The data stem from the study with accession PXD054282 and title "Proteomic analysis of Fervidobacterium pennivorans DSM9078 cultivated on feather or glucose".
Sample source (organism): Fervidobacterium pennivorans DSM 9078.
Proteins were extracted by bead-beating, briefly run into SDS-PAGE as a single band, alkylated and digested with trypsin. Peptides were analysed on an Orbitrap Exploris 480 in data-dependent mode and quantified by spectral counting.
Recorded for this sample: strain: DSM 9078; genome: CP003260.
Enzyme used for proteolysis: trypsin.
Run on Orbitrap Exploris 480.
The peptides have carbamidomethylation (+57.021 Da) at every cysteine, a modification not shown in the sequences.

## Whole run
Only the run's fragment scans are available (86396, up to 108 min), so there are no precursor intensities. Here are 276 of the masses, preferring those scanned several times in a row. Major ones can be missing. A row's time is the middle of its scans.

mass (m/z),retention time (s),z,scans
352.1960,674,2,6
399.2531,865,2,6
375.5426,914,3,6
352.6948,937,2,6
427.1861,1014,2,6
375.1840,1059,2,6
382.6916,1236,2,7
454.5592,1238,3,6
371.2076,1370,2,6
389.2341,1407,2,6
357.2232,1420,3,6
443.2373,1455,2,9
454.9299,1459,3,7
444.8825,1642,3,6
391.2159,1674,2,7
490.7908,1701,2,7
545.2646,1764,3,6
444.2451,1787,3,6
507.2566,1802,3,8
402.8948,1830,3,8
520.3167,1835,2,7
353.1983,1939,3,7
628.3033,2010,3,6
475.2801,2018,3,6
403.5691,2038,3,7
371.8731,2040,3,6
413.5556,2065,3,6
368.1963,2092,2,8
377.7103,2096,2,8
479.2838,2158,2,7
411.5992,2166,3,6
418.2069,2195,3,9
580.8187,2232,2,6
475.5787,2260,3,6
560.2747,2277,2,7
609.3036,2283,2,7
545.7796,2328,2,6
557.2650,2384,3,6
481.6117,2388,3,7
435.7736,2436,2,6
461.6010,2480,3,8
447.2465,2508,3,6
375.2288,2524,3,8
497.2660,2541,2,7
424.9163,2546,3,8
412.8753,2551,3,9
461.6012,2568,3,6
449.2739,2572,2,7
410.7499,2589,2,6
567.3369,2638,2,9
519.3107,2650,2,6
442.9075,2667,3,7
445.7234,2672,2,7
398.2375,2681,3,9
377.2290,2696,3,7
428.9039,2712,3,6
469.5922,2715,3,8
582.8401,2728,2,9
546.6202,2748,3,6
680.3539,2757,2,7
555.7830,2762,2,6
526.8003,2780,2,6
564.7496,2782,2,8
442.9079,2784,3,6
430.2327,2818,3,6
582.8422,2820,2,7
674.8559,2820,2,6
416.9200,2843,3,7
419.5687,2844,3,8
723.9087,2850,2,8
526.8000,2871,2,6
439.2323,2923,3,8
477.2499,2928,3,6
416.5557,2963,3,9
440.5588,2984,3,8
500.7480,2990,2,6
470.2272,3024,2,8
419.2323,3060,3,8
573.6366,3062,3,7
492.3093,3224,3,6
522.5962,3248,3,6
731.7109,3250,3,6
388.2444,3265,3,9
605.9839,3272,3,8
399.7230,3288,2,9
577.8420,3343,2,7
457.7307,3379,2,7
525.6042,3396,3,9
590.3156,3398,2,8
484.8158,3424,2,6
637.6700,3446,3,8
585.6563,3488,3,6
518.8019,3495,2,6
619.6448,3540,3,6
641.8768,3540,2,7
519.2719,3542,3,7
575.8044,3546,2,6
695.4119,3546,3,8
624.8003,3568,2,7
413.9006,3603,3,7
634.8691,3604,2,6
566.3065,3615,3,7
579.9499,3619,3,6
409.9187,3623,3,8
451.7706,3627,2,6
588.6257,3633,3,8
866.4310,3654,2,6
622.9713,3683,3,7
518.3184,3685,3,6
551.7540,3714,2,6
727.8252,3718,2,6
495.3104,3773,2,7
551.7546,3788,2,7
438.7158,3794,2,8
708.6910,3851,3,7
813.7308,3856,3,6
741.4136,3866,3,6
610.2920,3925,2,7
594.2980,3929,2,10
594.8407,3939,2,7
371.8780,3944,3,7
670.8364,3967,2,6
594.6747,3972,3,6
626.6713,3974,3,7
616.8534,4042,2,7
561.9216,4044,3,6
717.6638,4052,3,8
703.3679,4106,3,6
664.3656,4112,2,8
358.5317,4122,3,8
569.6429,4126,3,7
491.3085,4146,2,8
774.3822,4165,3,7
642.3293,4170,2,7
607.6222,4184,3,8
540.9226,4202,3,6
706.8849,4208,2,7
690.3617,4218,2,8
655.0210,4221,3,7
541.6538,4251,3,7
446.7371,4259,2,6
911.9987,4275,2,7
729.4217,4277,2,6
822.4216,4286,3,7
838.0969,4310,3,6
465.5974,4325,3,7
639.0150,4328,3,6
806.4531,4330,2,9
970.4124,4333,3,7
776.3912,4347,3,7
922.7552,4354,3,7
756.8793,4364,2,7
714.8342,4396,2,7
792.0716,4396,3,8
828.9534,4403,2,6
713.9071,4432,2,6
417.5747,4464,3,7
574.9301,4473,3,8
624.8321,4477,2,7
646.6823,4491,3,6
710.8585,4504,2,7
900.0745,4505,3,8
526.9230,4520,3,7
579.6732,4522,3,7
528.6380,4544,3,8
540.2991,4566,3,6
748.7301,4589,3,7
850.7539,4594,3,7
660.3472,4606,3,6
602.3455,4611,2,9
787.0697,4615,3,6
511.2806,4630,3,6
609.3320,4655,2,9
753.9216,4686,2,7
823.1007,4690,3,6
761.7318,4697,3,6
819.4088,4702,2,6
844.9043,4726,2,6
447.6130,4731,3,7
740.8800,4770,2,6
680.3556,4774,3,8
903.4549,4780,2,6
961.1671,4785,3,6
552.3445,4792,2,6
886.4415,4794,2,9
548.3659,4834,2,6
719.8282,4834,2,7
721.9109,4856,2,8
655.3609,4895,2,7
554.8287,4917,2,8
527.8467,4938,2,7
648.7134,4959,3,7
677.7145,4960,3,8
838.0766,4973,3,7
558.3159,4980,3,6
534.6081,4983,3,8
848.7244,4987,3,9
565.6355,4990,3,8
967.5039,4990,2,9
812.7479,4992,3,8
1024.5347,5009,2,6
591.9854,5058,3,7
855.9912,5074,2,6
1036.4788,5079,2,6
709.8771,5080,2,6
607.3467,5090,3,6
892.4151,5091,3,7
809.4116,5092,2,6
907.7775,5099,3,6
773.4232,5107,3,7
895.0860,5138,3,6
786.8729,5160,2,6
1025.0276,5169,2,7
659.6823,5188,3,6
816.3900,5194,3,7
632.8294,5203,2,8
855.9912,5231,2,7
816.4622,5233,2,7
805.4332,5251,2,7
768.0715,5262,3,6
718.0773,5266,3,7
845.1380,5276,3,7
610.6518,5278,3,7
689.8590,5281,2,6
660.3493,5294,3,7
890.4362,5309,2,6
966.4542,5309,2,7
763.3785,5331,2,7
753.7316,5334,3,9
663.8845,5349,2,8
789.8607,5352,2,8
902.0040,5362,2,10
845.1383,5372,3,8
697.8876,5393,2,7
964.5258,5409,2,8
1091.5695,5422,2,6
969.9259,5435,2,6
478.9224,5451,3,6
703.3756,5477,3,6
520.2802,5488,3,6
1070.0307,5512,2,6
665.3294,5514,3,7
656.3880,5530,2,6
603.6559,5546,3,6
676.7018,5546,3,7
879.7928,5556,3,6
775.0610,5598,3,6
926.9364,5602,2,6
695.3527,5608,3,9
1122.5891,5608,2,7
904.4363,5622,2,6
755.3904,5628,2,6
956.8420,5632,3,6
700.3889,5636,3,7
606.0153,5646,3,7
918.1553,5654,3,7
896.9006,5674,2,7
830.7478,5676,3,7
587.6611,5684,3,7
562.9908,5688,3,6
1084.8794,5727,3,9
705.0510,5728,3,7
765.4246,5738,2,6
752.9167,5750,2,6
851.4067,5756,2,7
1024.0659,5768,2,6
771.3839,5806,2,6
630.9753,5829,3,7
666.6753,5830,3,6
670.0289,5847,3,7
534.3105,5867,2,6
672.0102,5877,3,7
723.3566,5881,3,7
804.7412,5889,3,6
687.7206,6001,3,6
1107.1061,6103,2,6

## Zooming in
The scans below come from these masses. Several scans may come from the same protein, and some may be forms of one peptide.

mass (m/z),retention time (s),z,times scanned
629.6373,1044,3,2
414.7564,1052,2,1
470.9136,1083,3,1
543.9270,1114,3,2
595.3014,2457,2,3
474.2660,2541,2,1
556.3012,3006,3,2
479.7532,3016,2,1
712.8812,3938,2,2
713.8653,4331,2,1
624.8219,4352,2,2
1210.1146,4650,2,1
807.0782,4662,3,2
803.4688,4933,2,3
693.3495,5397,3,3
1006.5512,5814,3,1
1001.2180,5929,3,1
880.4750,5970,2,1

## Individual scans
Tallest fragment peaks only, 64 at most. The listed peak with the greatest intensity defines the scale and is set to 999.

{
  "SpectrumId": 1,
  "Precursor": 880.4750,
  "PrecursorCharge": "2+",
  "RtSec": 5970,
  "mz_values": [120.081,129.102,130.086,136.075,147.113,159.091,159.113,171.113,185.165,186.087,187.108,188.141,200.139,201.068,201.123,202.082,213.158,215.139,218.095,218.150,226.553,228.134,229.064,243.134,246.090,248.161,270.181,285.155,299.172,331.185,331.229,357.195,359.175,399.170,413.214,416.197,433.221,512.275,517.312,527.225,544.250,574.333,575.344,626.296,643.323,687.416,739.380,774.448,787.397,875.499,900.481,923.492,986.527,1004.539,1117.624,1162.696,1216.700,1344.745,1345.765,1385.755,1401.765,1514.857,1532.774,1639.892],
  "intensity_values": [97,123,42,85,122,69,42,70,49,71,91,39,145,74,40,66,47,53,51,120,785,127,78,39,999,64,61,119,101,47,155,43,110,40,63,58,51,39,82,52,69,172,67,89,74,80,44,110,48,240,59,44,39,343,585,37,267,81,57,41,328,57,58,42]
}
ID: MNIGQVLETSLGWLAK
ID confidence: very strong
From: DNA-directed RNA polymerase subunit beta (rpoB, H9UF09)
Matched peaks: 129.102: y1-H2O; 130.086: y1-NH3; 147.113: y1; 159.091: W immonium; 171.113: internal IG; 185.165: internal VL-CO; 186.087: internal GQ; 200.139: y2-H2O; 201.123: y2-NH3; 213.158: internal VL; 215.139: internal LE-CO; 218.095: a2; 218.150: y2; 228.134: internal NI; 229.064: b2-NH3; 243.134: internal LE; 246.090: b2; 285.155: internal NIG; 299.172: internal IGQ; 331.229: y3; 357.195: internal LGW; 359.175: b3; 399.170: b4-NH3; 413.214: internal NIGQ; 416.197: b4; 517.312: y4; 527.225: b5-NH3; 544.250: b5; 574.333: y5; 626.296: b6-NH3; 643.323: b6; 687.416: y6; 739.380: b7-NH3; 774.448: y7; 875.499: y8; 986.527: y9-H2O; 1004.539: y9; 1117.624: y10; 1216.700: y11; 1344.745: y12; 1401.765: y13; 1514.857: y14

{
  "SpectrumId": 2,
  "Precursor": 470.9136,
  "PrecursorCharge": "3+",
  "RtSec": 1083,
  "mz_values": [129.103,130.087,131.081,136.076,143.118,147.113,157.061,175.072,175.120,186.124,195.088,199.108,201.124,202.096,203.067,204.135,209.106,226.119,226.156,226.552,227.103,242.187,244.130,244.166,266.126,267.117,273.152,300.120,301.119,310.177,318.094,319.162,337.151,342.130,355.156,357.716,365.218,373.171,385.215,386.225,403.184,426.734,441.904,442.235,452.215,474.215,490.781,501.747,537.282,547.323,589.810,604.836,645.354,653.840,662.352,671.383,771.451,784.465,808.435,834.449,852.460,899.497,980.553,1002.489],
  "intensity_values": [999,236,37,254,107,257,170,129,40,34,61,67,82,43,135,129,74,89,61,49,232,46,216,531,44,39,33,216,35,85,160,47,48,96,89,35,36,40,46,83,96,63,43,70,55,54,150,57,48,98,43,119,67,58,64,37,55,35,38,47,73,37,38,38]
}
ID: SDDIKGRTEVYK
ID confidence: very strong
From: DNA-directed RNA polymerase subunit beta (rpoB, H9UF09)
Matched peaks: 129.103: y1-H2O; 130.087: y1-NH3; 136.076: Y immonium; 147.113: y1; 175.072: a2; 203.067: b2; 310.177: y2; 318.094: b3; 365.218: y9³⁺; 426.734: y7²⁺; 441.904: y11³⁺; 442.235: y11³⁺+i; 490.781: y8²⁺; 501.747: b9²⁺; 547.323: y9²⁺; 604.836: y10²⁺; 653.840: y11-NH3²⁺; 662.352: y11²⁺; 834.449: y7-H2O; 852.460: y7; 980.553: y8; 1002.489: b9

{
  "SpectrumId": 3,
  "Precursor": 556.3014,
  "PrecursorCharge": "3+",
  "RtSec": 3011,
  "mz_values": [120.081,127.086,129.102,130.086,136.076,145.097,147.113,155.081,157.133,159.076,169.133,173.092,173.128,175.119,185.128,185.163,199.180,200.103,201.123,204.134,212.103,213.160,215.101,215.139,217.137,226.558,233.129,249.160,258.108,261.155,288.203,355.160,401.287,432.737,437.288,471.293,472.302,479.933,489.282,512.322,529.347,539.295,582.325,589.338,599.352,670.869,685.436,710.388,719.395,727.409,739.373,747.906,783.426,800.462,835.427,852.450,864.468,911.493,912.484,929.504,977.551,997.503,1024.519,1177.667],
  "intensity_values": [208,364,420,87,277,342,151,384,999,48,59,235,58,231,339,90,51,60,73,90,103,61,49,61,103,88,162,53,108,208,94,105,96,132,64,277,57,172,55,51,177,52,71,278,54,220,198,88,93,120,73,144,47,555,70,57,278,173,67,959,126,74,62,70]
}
ID: ATGPYSLIHQQPLGGK
ID confidence: very strong
From: DNA-directed RNA polymerase subunit beta (rpoB, H9UF09)
Matched peaks: 129.102: y1-H2O; 130.086: y1-NH3; 136.076: Y immonium; 145.097: a2; 147.113: y1; 155.081: b2-H2O; 173.092: b2; 204.134: y2; 212.103: b3-H2O; 261.155: y3; 432.737: y8²⁺; 471.293: y5; 479.933: y13³⁺; 489.282: y9²⁺; 582.325: y6-NH3; 589.338: y11²⁺; 599.352: y6; 670.869: y12²⁺; 710.388: y7-NH3; 719.395: y13²⁺; 727.409: y7; 747.906: y14²⁺; 864.468: y8; 977.551: y9; 1177.667: y11

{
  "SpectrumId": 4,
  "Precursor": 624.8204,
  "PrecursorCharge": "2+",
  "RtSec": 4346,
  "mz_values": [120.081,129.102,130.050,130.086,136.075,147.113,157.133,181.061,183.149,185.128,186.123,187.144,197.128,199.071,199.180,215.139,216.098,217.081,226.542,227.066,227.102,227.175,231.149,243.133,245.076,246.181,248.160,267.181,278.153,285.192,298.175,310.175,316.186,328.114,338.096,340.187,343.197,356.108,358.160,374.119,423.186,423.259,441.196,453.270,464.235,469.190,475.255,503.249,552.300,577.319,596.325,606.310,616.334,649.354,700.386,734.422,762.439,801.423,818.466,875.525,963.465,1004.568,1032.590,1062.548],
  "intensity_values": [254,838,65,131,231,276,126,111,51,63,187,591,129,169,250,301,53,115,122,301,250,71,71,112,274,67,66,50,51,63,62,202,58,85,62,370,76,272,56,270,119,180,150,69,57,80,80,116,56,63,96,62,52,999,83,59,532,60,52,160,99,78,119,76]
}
ID: EDEILPELYK
ID confidence: very strong
From: DNA-directed RNA polymerase subunit beta (rpoB, H9UF09)
Matched peaks: 129.102: y1-H2O; 130.086: y1-NH3; 136.075: Y immonium; 147.113: y1; 217.081: a2; 227.066: b2-H2O; 245.076: b2; 310.175: y2; 340.187: internal LPE; 356.108: b3-H2O; 358.160: internal DEI; 374.119: b3; 423.259: y3; 453.270: internal EILP; 469.190: b4-H2O; 503.249: internal PELY; 552.300: y4; 649.354: y5; 762.439: y6; 875.525: y7; 1004.568: y8

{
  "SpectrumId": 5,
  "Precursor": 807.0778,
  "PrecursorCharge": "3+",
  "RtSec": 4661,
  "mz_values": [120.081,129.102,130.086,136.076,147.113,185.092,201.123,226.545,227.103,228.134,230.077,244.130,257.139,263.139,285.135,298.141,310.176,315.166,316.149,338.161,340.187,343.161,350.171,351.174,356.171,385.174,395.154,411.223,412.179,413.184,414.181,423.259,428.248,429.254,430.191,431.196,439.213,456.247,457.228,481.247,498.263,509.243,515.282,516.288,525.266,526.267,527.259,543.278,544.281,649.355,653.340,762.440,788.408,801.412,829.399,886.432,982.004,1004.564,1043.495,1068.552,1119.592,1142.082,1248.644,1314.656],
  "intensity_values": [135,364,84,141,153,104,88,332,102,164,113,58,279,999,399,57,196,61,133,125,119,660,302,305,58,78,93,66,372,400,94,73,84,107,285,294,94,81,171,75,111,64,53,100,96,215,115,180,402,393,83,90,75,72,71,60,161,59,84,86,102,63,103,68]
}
Against scan 4, this peptide measures about 1170.59 Da heavier. Recurring here: scan 4's y1, y2, y3, y5, y6 and y8.
ID: HFATPVFDGAKEDEILPELYK
ID confidence: very strong
From: DNA-directed RNA polymerase subunit beta (rpoB, H9UF09)
Matched peaks: 120.081: F immonium; 129.102: y1-H2O; 130.086: y1-NH3; 136.076: Y immonium; 147.113: y1; 257.139: a2; 285.135: b2; 310.176: y2; 338.161: b3-H2O; 340.187: internal LPE; 356.171: b3; 423.259: y3; 439.213: b4-H2O; 649.355: y5; 653.340: b6; 762.440: y6; 829.399: b15²⁺; 982.004: y17²⁺; 1004.564: y8; 1043.495: b10; 1119.592: y9; 1248.644: y10

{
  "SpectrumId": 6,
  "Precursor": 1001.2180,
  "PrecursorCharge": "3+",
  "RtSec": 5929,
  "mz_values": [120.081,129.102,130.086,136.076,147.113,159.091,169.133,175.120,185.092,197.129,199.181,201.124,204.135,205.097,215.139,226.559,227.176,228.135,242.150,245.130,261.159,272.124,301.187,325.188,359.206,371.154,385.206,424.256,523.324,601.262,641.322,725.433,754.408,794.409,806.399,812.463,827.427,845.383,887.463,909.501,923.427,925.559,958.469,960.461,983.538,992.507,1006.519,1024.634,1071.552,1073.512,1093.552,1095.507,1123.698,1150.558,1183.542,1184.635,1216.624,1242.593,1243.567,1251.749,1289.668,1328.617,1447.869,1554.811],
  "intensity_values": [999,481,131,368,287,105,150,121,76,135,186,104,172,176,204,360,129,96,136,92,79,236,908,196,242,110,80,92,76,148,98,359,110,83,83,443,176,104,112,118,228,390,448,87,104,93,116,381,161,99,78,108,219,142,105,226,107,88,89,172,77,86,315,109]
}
ID: ILPKEDMPFLPDGTPVQVVLSPLGVPSR
ID confidence: strong
From: DNA-directed RNA polymerase subunit beta (rpoB, H9UF09)
Matched peaks: 120.081: F immonium; 175.120: y1; 199.181: a2; 227.176: b2; 325.188: internal PVQ; 359.206: y3; 424.256: internal PVQV; 523.324: internal PVQVV; 725.433: y7; 812.463: y8; 827.427: b7; 909.501: y18²⁺; 925.559: y9; 1024.634: y10; 1071.552: b9; 1123.698: y11; 1184.635: b10; 1251.749: y12; 1447.869: y14; 1554.811: b14

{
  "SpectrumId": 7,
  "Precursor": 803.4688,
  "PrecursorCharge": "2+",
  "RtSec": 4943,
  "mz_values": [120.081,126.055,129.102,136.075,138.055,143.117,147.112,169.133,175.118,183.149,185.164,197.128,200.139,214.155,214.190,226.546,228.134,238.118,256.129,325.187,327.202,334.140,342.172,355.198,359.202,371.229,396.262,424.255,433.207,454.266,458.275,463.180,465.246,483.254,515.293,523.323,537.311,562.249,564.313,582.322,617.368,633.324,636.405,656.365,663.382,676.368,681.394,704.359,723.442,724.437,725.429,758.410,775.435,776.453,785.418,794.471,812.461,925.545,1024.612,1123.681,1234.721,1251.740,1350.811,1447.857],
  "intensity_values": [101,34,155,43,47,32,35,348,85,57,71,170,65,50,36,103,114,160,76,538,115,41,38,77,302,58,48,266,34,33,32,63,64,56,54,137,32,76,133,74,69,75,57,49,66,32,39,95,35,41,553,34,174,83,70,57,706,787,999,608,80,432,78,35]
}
Against scan 6, this peptide measures about 1395.71 Da lighter. The peaks in common include that scan's y3, y7, y8, y9, y10, y11, y12 and y14.
ID: GTPVQVVLSPLGVPSR
ID confidence: very strong
From: DNA-directed RNA polymerase subunit beta (rpoB, H9UF09)
Matched peaks: 169.133: internal PV-CO; 175.118: y1; 197.128: internal PV; 228.134: a3; 238.118: b3-H2O; 256.129: b3; 325.187: internal PVQ; 327.202: a4; 342.172: y3-NH3; 355.198: b4; 359.202: y3; 424.255: internal PVQV; 454.266: y9-H2O²⁺; 458.275: y4; 465.246: b5-H2O; 483.254: b5; 515.293: y5; 523.323: internal PVQVV; 564.313: b6-H2O; 582.322: b6; 617.368: y12-H2O²⁺; 636.405: internal PVQVVL; 663.382: b7-H2O; 681.394: b7; 724.437: y14²⁺; 725.429: y7; 794.471: b8; 812.461: y8; 925.545: y9; 1024.612: y10; 1123.681: y11; 1234.721: y12-NH3; 1251.740: y12; 1350.811: y13; 1447.857: y14

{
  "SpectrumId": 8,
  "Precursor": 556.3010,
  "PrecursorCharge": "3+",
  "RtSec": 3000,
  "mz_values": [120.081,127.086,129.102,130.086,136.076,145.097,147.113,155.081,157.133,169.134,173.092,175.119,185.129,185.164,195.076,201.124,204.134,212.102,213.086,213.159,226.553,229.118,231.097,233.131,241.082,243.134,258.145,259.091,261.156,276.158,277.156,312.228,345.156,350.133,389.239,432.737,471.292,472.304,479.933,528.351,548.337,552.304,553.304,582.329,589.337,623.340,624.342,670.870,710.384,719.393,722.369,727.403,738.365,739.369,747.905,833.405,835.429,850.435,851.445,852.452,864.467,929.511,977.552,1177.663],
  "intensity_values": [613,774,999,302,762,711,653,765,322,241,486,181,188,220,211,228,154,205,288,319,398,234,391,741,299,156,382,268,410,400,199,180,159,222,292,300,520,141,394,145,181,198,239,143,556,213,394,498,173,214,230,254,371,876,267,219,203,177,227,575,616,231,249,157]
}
The same precursor as scan 3 and at about the same time. The peaks in common include scan 3's y8²⁺, y9, y11, y11²⁺, y12²⁺, y13²⁺, y13³⁺ and y14²⁺.
ID: ATGPYSLIHQQPLGGK
ID confidence: very strong
From: DNA-directed RNA polymerase subunit beta (rpoB, H9UF09)
Matched peaks: 129.102: y1-H2O; 130.086: y1-NH3; 136.076: Y immonium; 145.097: a2; 147.113: y1; 155.081: b2-H2O; 173.092: b2; 204.134: y2; 212.102: b3-H2O; 261.156: y3; 432.737: y8²⁺; 471.292: y5; 479.933: y13³⁺; 582.329: y6-NH3; 589.337: y11²⁺; 670.870: y12²⁺; 710.384: y7-NH3; 719.393: y13²⁺; 727.403: y7; 747.905: y14²⁺; 864.467: y8; 977.552: y9; 1177.663: y11

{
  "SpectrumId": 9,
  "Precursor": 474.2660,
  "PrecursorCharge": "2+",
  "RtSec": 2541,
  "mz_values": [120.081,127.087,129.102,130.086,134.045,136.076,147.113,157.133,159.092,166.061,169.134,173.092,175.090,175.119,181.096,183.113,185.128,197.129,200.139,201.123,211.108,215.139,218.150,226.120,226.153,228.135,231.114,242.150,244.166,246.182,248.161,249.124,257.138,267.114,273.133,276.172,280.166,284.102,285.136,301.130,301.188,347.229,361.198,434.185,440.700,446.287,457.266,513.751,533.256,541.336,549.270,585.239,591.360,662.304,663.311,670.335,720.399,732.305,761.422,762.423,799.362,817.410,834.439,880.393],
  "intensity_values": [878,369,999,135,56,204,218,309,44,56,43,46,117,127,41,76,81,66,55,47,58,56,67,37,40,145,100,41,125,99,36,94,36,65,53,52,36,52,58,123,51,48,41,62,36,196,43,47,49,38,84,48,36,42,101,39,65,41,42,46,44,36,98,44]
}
ID: LNEMLTVK
ID confidence: strong
From: DNA-directed RNA polymerase subunit beta (rpoB, H9UF09)
Matched peaks: 129.102: y1-H2O; 130.086: y1-NH3; 147.113: y1; 200.139: a2; 211.108: b2-NH3; 228.135: b2; 246.182: y2; 347.229: y3; 591.360: y5; 720.399: y6; 817.410: y7-NH3; 834.439: y7

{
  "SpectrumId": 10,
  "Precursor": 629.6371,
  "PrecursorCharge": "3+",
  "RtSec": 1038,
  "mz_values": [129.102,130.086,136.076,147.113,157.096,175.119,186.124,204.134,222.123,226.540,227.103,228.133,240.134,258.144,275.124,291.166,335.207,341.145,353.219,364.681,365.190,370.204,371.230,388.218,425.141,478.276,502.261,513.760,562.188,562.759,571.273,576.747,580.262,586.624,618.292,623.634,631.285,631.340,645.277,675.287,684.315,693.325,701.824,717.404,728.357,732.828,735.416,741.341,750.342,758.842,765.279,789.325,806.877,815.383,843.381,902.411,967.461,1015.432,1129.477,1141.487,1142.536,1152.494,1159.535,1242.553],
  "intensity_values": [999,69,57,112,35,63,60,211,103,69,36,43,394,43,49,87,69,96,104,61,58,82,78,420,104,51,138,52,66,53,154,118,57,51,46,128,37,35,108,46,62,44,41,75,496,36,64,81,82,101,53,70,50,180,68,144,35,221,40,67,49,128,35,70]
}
ID: EKLNLHHGDDPENPSGK
ID confidence: very strong
From: DNA-directed RNA polymerase subunit beta (rpoB, H9UF09)
Matched peaks: 129.102: y1-H2O; 130.086: y1-NH3; 147.113: y1; 186.124: y2-H2O; 204.134: y2; 227.103: internal PE; 228.133: internal LN; 240.134: b2-H2O; 258.144: b2; 275.124: internal HH; 291.166: y3; 341.145: internal PEN; 353.219: b3-H2O; 364.681: y7²⁺; 365.190: internal NLH; 370.204: y4-H2O; 371.230: b3; 388.218: y4; 425.141: internal HGDD; 478.276: internal LNLH; 502.261: y5; 513.760: b9-H2O²⁺; 571.273: b10-H2O²⁺; 576.747: y11²⁺; 586.624: y16³⁺; 623.634: prec-H2O³⁺; 645.277: y12²⁺; 684.315: b12-H2O²⁺; 693.325: b12²⁺; 701.824: y13²⁺; 717.404: b6-H2O; 728.357: y7; 735.416: b6; 741.341: b13-H2O²⁺; 750.342: b13²⁺; 758.842: y14²⁺; 806.877: y15-NH3²⁺; 815.383: y15²⁺; 843.381: y8; 1015.432: y10; 1152.494: y11

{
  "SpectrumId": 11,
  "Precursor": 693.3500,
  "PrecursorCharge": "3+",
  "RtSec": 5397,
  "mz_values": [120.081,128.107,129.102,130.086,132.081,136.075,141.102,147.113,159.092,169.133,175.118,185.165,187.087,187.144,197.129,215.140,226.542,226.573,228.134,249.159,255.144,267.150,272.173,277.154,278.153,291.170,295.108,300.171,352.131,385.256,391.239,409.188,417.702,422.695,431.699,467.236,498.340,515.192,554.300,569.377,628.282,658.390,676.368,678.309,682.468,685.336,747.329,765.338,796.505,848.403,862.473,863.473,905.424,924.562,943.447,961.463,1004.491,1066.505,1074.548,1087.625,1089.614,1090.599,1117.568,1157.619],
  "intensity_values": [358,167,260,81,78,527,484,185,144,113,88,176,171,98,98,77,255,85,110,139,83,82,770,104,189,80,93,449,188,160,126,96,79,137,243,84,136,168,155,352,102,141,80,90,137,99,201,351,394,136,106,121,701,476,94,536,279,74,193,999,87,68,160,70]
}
ID: TGKEFDSPVLVGYMYIMK
ID confidence: very strong
From: DNA-directed RNA polymerase subunit beta (rpoB, H9UF09)
Matched peaks: 120.081: F immonium; 129.102: y1-H2O; 130.086: y1-NH3; 136.075: Y immonium; 147.113: y1; 278.153: y2; 352.131: internal GYM; 391.239: y3; 422.695: b8-H2O²⁺; 431.699: b8²⁺; 515.192: internal GYMY; 554.300: y4; 678.309: b6; 685.336: y5; 747.329: b7-H2O; 765.338: b7; 848.403: y6; 905.424: y7; 943.447: b9-H2O; 961.463: b9; 1004.491: y8; 1074.548: b10; 1117.568: y9
Further peaks fit a co-eluting peptide: LWYQNLALIPR, charge 2, m/z 693.90; its peaks: 175.118: y1; 272.173: y2; 300.171: b2; 385.256: y3; 498.340: y4; 569.377: y5; 796.505: y7; 924.562: y8; 1087.625: y9

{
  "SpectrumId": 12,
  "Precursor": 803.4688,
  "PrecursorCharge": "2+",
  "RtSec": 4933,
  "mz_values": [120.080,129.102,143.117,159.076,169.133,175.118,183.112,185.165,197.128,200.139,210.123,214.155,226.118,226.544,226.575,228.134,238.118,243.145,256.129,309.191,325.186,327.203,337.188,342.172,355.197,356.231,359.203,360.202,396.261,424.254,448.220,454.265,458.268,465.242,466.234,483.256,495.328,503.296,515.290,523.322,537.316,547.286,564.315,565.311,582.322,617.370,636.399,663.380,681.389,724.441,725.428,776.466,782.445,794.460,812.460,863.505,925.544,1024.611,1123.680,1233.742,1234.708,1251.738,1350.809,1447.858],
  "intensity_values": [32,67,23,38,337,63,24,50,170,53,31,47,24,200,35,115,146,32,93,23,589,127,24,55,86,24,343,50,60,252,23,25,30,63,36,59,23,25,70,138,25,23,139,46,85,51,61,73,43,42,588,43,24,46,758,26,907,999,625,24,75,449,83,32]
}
The same precursor as scan 7 and at about the same time. The peaks in common include that scan's y7, y8, y9, y10, y11, y12, y13 and y14.
ID: GTPVQVVLSPLGVPSR
ID confidence: very strong
From: DNA-directed RNA polymerase subunit beta (rpoB, H9UF09)
Matched peaks: 159.076: b2; 169.133: internal PV-CO; 175.118: y1; 197.128: internal PV; 228.134: a3; 238.118: b3-H2O; 256.129: b3; 325.186: internal PVQ; 327.203: a4; 337.188: b4-H2O; 355.197: b4; 359.203: y3; 424.254: internal PVQV; 454.265: y9-H2O²⁺; 458.268: y4; 465.242: b5-H2O; 483.256: b5; 515.290: y5; 523.322: internal PVQVV; 564.315: b6-H2O; 582.322: b6; 617.370: y12-H2O²⁺; 663.380: b7-H2O; 681.389: b7; 725.428: y7; 776.466: b8-H2O; 794.460: prec-H2O²⁺; 812.460: y8; 925.544: y9; 1024.611: y10; 1123.680: y11; 1234.708: y12-NH3; 1251.738: y12; 1350.809: y13; 1447.858: y14

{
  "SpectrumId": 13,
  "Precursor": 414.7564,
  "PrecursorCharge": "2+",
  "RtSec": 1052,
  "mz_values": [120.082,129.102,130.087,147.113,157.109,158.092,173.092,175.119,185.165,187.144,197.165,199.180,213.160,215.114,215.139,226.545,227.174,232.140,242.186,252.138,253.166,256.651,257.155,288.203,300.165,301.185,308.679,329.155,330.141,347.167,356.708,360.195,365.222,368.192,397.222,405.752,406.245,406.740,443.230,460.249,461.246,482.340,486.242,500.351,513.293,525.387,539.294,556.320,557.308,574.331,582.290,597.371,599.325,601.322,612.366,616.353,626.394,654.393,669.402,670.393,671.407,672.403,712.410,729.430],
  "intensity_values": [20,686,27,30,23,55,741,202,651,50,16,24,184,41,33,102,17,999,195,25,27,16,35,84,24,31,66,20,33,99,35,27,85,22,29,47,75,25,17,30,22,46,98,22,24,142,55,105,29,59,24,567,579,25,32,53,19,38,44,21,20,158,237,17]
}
ID: VILRDGR
ID confidence: very strong
From: DNA-directed RNA polymerase subunit beta (rpoB, H9UF09)
Matched peaks: 157.109: y1-H2O; 158.092: y1-NH3; 175.119: y1; 185.165: a2; 199.180: internal IL-CO; 213.160: b2; 215.114: y2-NH3; 227.174: internal IL; 232.140: y2; 252.138: y4²⁺; 300.165: y5-NH3²⁺; 308.679: y5²⁺; 329.155: y3-H2O; 330.141: y3-NH3; 347.167: y3; 356.708: y6-NH3²⁺; 365.222: y6²⁺; 405.752: prec-H2O²⁺; 406.245: prec-NH3²⁺; 482.340: b4; 486.242: y4-NH3; 597.371: b5; 599.325: y5-NH3; 616.353: y5; 626.394: a6; 654.393: b6; 712.410: y6-NH3; 729.430: y6

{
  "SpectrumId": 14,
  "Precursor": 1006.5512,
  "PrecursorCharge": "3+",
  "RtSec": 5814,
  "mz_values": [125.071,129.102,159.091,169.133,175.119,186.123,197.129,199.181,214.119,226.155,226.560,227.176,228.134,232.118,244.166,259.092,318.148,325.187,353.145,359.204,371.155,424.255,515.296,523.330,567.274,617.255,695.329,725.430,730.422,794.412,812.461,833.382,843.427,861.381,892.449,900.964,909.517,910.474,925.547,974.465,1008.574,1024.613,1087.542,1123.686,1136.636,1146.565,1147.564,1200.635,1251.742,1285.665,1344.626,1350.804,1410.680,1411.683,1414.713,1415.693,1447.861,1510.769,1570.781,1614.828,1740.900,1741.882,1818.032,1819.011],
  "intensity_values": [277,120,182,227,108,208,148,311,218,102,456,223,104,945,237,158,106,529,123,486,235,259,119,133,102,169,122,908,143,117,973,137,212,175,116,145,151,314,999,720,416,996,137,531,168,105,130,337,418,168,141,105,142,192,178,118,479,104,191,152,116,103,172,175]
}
Against scan 6, this peptide measures about 16.00 Da heavier. Shared peaks include that scan's y7, y8, y9, y10, y11, y12, y14 and y18²⁺. Moved by the same mass: that scan's b7 to 843.427, b9 to 1087.542, b10 to 1200.635, b14 to 1570.781.
ID: ILPKEDM[Oxidation]PFLPDGTPVQVVLSPLGVPSR
ID confidence: very strong
From: DNA-directed RNA polymerase subunit beta (rpoB, H9UF09)
Matched peaks: 169.133: internal PV-CO; 175.119: y1; 197.129: internal PV; 199.181: a2; 226.155: internal PK; 227.176: b2; 228.134: internal VQ; 325.187: internal PVQ; 359.204: y3; 371.155: internal PDGT; 424.255: internal PVQV; 515.296: y5; 567.274: internal PDGTPV; 725.430: y7; 812.461: y8; 843.427: b7; 909.517: y18²⁺; 925.547: y9; 1024.613: y10; 1087.542: b9; 1123.686: y11; 1136.636: b10-CH4SO; 1200.635: b10; 1251.742: y12; 1350.804: y13; 1447.861: y14; 1570.781: b14

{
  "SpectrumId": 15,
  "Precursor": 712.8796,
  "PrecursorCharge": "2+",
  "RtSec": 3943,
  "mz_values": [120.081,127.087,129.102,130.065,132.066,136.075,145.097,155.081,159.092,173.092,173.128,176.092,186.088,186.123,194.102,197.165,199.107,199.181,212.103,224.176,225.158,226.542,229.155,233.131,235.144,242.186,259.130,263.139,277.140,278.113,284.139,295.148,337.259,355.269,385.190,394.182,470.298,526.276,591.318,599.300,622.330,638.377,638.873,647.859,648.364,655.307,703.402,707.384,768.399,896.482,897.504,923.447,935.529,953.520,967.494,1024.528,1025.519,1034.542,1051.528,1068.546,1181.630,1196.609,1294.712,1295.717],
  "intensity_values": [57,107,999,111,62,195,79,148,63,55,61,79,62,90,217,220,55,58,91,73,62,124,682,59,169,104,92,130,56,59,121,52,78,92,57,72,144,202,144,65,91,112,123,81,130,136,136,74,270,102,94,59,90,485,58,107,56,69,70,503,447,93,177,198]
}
Compared with scan 8, this peptide measures about 242.14 Da lighter. Shared peaks include that scan's b2. Moved by the same mass: scan 8's y5 to 229.155 (y2 here), y8 to 622.330 (y5 here), y11 to 935.529 (y8 here).
ID: ATGPYSLIHQQPL
ID confidence: moderate
From: DNA-directed RNA polymerase subunit beta (rpoB, H9UF09), if the peptide is right
Matched peaks: 136.075: Y immonium; 145.097: a2; 155.081: b2-H2O; 173.092: b2; 212.103: b3-H2O; 229.155: y2; 394.182: internal HQQ; 622.330: y5; 935.529: y8; 1051.528: b10-NH3; 1068.546: b10; 1196.609: b11

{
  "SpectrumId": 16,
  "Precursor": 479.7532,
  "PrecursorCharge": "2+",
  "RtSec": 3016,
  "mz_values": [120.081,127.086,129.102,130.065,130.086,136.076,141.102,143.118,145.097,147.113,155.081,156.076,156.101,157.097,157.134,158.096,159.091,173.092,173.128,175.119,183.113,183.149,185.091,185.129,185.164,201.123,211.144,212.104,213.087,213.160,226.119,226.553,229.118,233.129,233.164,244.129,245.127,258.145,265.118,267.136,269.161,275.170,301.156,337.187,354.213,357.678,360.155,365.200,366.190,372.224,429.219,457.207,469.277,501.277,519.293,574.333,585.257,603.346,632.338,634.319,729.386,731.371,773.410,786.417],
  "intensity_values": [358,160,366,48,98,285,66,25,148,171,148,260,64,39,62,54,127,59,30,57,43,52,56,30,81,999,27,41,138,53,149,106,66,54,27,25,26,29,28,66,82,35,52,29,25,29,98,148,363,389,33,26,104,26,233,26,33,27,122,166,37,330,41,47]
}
Relative to scan 8, the neutral mass is about 708.39 Da lighter. Shared peaks include scan 8's b2. Shifted by that mass, divided by the ion's charge: that scan's y8 to 156.076 (y1 here), y9 to 269.161 (y2 here), y11 to 469.277 (y4 here), y13²⁺ to 365.200 (y6²⁺ here).
ID: ATGPYSLIH
ID confidence: very strong
From: DNA-directed RNA polymerase subunit beta (rpoB, H9UF09)
Matched peaks: 136.076: Y immonium; 145.097: a2; 155.081: b2-H2O; 156.076: y1; 173.092: b2; 212.104: b3-H2O; 269.161: y2; 365.200: y6²⁺; 469.277: y4; 632.338: y5; 729.386: y6; 786.417: y7

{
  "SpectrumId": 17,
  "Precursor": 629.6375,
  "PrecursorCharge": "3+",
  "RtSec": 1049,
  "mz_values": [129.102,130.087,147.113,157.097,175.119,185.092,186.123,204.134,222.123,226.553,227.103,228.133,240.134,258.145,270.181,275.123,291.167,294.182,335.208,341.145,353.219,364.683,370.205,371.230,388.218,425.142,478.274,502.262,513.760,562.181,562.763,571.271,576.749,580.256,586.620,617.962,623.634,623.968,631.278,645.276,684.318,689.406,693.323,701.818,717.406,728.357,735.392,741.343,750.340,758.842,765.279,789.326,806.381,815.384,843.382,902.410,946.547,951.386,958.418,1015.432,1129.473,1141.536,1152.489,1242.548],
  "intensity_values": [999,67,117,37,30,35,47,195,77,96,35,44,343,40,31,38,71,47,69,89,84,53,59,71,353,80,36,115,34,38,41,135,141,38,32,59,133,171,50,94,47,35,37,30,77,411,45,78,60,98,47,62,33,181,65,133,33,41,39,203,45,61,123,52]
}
Same precursor as scan 10 and at about the same time. Recurring here: scan 10's y10, y11, y11²⁺, y12²⁺, y13²⁺, y14²⁺, y15²⁺ and y16³⁺.
ID: EKLNLHHGDDPENPSGK
ID confidence: very strong
From: DNA-directed RNA polymerase subunit beta (rpoB, H9UF09)
Matched peaks: 129.102: y1-H2O; 130.087: y1-NH3; 147.113: y1; 157.097: internal PS-CO; 185.092: internal PS; 186.123: y2-H2O; 204.134: y2; 227.103: internal PE; 228.133: internal LN; 240.134: b2-H2O; 258.145: b2; 275.123: internal HH; 291.167: y3; 341.145: internal PEN; 353.219: b3-H2O; 364.683: y7²⁺; 370.205: y4-H2O; 371.230: b3; 388.218: y4; 425.142: internal HGDD; 478.274: internal LNLH; 502.262: y5; 513.760: b9-H2O²⁺; 571.271: b10-H2O²⁺; 576.749: y11²⁺; 586.620: y16³⁺; 623.634: prec-H2O³⁺; 623.968: prec-NH3³⁺; 645.276: y12²⁺; 684.318: b12-H2O²⁺; 693.323: b12²⁺; 701.818: y13²⁺; 717.406: b6-H2O; 728.357: y7; 741.343: b13-H2O²⁺; 750.340: b13²⁺; 758.842: y14²⁺; 806.381: y15-H2O²⁺; 815.384: y15²⁺; 843.382: y8; 958.418: y9; 1015.432: y10; 1141.536: b10-H2O; 1152.489: y11

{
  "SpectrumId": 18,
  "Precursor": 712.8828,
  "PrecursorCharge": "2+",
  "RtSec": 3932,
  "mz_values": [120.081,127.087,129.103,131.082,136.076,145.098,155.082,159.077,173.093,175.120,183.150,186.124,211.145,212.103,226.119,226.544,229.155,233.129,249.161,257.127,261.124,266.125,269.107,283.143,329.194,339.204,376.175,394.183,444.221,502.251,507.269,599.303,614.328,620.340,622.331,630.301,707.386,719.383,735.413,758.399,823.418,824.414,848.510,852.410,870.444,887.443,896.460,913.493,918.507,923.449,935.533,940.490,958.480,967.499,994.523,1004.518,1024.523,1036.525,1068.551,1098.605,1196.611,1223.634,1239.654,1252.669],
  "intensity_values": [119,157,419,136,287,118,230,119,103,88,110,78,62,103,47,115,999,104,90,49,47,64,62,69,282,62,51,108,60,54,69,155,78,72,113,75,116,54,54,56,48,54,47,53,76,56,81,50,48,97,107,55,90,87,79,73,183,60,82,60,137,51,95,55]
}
Compared with scan 8, the neutral mass is about 242.13 Da lighter. Recurring here: that scan's b2. Moved by the same mass: that scan's y5 to 229.155 (y2 here), y8 to 622.331 (y5 here), y9 to 735.413 (y6 here), y11 to 935.533 (y8 here).
ID: ATGPYSLIHQQPL
ID confidence: very strong
From: DNA-directed RNA polymerase subunit beta (rpoB, H9UF09)
Matched peaks: 136.076: Y immonium; 145.098: a2; 155.082: b2-H2O; 173.093: b2; 211.145: y2-H2O; 212.103: b3-H2O; 229.155: y2; 339.204: y3-H2O; 394.183: internal HQQ; 507.269: internal IHQQ; 622.331: y5; 735.413: y6; 848.510: y7; 918.507: y8-NH3; 935.533: y8; 940.490: b9; 1068.551: b10; 1098.605: y9; 1196.611: b11; 1252.669: y11

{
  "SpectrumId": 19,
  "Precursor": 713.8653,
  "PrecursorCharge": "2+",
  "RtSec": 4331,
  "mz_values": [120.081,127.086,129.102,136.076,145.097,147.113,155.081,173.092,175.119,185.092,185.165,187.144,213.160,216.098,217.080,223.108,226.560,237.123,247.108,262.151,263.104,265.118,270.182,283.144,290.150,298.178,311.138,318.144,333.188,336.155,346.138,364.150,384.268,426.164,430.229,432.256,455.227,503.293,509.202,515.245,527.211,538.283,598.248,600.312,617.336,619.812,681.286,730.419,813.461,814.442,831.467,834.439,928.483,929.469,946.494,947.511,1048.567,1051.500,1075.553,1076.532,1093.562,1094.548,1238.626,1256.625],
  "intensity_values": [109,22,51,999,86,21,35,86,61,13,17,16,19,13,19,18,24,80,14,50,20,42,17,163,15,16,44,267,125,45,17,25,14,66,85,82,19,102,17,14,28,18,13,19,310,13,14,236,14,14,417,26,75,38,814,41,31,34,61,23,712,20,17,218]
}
ID: GASYTLNEMLTVK
ID confidence: weak
From: DNA-directed RNA polymerase subunit beta (rpoB, H9UF09), if the peptide is right
Matched peaks: 129.102: y1-H2O; 136.076: Y immonium; 147.113: y1; 216.098: b3; 834.439: y7; 1048.567: y9

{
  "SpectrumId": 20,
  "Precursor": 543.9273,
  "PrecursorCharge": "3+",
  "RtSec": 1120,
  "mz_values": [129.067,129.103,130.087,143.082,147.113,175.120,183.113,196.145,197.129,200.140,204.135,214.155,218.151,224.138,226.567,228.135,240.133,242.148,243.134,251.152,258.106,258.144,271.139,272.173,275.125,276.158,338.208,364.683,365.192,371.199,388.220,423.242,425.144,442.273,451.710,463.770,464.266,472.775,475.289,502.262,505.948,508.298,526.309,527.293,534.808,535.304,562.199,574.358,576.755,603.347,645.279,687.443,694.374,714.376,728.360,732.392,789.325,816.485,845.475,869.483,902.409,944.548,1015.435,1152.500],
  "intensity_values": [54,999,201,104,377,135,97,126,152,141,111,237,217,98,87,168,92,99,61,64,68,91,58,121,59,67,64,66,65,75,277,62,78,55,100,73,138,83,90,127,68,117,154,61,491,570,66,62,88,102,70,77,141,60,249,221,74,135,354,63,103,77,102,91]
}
Relative to scan 10, the neutral mass is about 257.13 Da lighter. Shared peaks include scan 10's y4, y5, y7, y7²⁺, y10, y11, y11²⁺ and y12²⁺.
ID: LNLHHGDDPENPSGK
ID confidence: very strong
From: DNA-directed RNA polymerase subunit beta (rpoB, H9UF09)
Matched peaks: 129.103: y1-H2O; 130.087: y1-NH3; 147.113: y1; 200.140: a2; 204.135: y2; 228.135: b2; 364.683: y7²⁺; 365.192: internal NLH; 388.220: y4; 425.144: internal HGDD; 451.710: b8²⁺; 502.262: y5; 576.755: y11²⁺; 645.279: y12²⁺; 728.360: y7; 902.409: b8; 1015.435: y10; 1152.500: y11
Further peaks fit a co-eluting peptide: AAQELKVEAK, charge 2, m/z 543.81; its peaks: 143.082: b2; 218.151: y2; 271.139: b3; 574.358: y5; 687.443: y6; 816.485: y7; 944.548: y8

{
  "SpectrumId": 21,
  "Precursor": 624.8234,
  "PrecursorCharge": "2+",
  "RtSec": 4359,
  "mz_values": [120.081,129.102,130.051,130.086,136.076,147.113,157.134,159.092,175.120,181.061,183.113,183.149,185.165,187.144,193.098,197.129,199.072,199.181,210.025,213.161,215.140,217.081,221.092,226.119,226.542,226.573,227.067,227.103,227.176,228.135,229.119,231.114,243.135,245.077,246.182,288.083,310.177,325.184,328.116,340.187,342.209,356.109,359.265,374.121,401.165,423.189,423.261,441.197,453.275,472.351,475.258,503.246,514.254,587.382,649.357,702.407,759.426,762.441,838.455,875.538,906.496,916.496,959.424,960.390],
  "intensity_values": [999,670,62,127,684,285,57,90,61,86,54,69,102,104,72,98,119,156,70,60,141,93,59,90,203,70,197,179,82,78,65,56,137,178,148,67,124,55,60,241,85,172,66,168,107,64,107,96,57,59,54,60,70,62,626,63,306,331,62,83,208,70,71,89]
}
The same precursor as scan 4 and at about the same time. Recurring here: that scan's b2, b3, y1, y2, y3, y5 and y6.
ID: EDEILPELYK
ID confidence: very strong
From: DNA-directed RNA polymerase subunit beta (rpoB, H9UF09)
Matched peaks: 129.102: y1-H2O; 130.086: y1-NH3; 136.076: Y immonium; 147.113: y1; 217.081: a2; 227.067: b2-H2O; 245.077: b2; 310.177: y2; 325.184: y5²⁺; 340.187: internal LPE; 356.109: b3-H2O; 374.121: b3; 423.261: y3; 453.275: internal EILP; 649.357: y5; 762.441: y6
Further peaks fit a co-eluting peptide: INKVYGYEFGDDLLVK, charge 3, m/z 625.00; its peaks: 228.135: b2; 246.182: y2; 359.265: y3; 472.351: y4; 587.382: y5; 702.407: y6; 759.426: y7; 906.496: y8

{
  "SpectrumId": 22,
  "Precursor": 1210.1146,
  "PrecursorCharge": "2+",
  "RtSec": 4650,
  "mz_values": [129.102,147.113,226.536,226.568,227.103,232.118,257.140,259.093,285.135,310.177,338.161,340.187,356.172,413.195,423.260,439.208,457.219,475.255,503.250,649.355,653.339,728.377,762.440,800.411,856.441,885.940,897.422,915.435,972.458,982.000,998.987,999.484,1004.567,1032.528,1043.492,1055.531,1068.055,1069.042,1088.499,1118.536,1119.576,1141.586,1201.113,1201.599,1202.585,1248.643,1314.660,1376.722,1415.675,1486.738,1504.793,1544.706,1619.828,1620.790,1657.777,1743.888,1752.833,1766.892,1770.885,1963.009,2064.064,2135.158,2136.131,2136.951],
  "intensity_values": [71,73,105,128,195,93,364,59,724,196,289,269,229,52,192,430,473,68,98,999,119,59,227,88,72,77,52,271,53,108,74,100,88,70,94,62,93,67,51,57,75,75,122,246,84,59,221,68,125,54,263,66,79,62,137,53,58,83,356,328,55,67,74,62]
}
The same neutral mass as scan 5, in a different charge state and at about the same time. Shared peaks include that scan's y1, y2, y3, y5, y6, y8, y10 and y17²⁺.
ID: HFATPVFDGAKEDEILPELYK
ID confidence: very strong
From: DNA-directed RNA polymerase subunit beta (rpoB, H9UF09)
Matched peaks: 129.102: y1-H2O; 147.113: y1; 227.103: internal PE; 257.140: a2; 285.135: b2; 310.177: y2; 338.161: b3-H2O; 340.187: internal LPE; 356.172: b3; 423.260: y3; 439.208: b4-H2O; 457.219: b4; 503.250: internal PELY; 649.355: y5; 653.339: b6; 762.440: y6; 800.411: b7; 885.940: b16²⁺; 897.422: b8-H2O; 915.435: b8; 972.458: b9; 982.000: y17²⁺; 998.987: b18²⁺; 999.484: b18²⁺+i; 1004.567: y8; 1032.528: y18²⁺; 1043.492: b10; 1055.531: b19²⁺; 1068.055: y19²⁺; 1141.586: y20²⁺; 1201.113: prec-H2O²⁺; 1201.599: prec-NH3²⁺; 1248.643: y10; 1376.722: y11; 1415.675: b13; 1504.793: y13; 1544.706: b14; 1619.828: y14; 1657.777: b15; 1766.892: y15; 1770.885: b16; 1963.009: y17; 2064.064: y18

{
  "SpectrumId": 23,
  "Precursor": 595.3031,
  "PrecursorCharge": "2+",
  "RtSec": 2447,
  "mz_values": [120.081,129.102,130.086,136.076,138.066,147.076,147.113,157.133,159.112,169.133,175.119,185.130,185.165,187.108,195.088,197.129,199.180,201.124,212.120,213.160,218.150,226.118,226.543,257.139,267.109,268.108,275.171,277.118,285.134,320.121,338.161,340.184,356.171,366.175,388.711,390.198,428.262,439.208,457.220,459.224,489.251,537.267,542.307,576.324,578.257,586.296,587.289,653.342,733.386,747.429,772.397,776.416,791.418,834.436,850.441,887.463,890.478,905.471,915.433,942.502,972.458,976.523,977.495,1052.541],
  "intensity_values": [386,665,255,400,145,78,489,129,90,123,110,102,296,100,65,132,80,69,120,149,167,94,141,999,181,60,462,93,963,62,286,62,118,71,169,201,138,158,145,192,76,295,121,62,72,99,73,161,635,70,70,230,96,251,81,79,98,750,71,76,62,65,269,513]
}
Compared with scan 5, the neutral mass is about 1229.62 Da lighter. The peaks in common include that scan's b2, b3, b6 and y1.
ID: HFATPVFDGAK
ID confidence: very strong
From: DNA-directed RNA polymerase subunit beta (rpoB, H9UF09)
Matched peaks: 120.081: F immonium; 129.102: y1-H2O; 130.086: y1-NH3; 147.113: y1; 169.133: internal PV-CO; 197.129: internal PV; 201.124: y2-NH3; 218.150: y2; 257.139: a2; 275.171: y3; 285.134: b2; 338.161: b3-H2O; 356.171: b3; 390.198: y4; 439.208: b4-H2O; 457.220: b4; 459.224: internal PVFD; 537.267: y5; 586.296: prec-H2O²⁺; 653.342: b6; 733.386: y7; 834.436: y8; 887.463: y9-H2O; 905.471: y9; 915.433: b8; 972.458: b9; 1052.541: y10

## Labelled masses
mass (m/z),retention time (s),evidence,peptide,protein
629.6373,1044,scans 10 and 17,EKLNLHHGDDPENPSGK,rpoB
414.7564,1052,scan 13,VILRDGR,rpoB
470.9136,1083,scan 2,SDDIKGRTEVYK,rpoB
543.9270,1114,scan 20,LNLHHGDDPENPSGK,rpoB
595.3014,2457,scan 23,HFATPVFDGAK,rpoB
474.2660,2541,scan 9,LNEMLTVK,rpoB
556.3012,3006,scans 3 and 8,ATGPYSLIHQQPLGGK,rpoB
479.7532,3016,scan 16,ATGPYSLIH,rpoB
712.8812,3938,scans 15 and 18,ATGPYSLIHQQPL,rpoB
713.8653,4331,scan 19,GASYTLNEMLTVK (only a guess),"rpoB, if the peptide is right"
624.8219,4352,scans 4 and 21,EDEILPELYK,rpoB
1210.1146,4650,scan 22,HFATPVFDGAKEDEILPELYK,rpoB
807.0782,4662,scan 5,HFATPVFDGAKEDEILPELYK,rpoB
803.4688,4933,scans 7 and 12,GTPVQVVLSPLGVPSR,rpoB
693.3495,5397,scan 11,TGKEFDSPVLVGYMYIMK,rpoB
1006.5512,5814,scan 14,ILPKEDM[Oxidation]PFLPDGTPVQVVLSPLGVPSR,rpoB
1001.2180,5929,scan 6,ILPKEDMPFLPDGTPVQVVLSPLGVPSR,rpoB
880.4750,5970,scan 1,MNIGQVLETSLGWLAK,rpoB

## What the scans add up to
- Scans 1, 2, 3, 4, 5, 6, 7, 8, 9, 10, 11, 12, 13, 14, 16, 17, 18, 20, 21, 22 and 23: 15 peptides of DNA-directed RNA polymerase subunit beta (rpoB, H9UF09). These scans cover residues 952-995, 1000-1020, 1023-1064, 1077-1092 and 1117-1136 of its 1182 residues. Scans 15 and 19 may belong here too.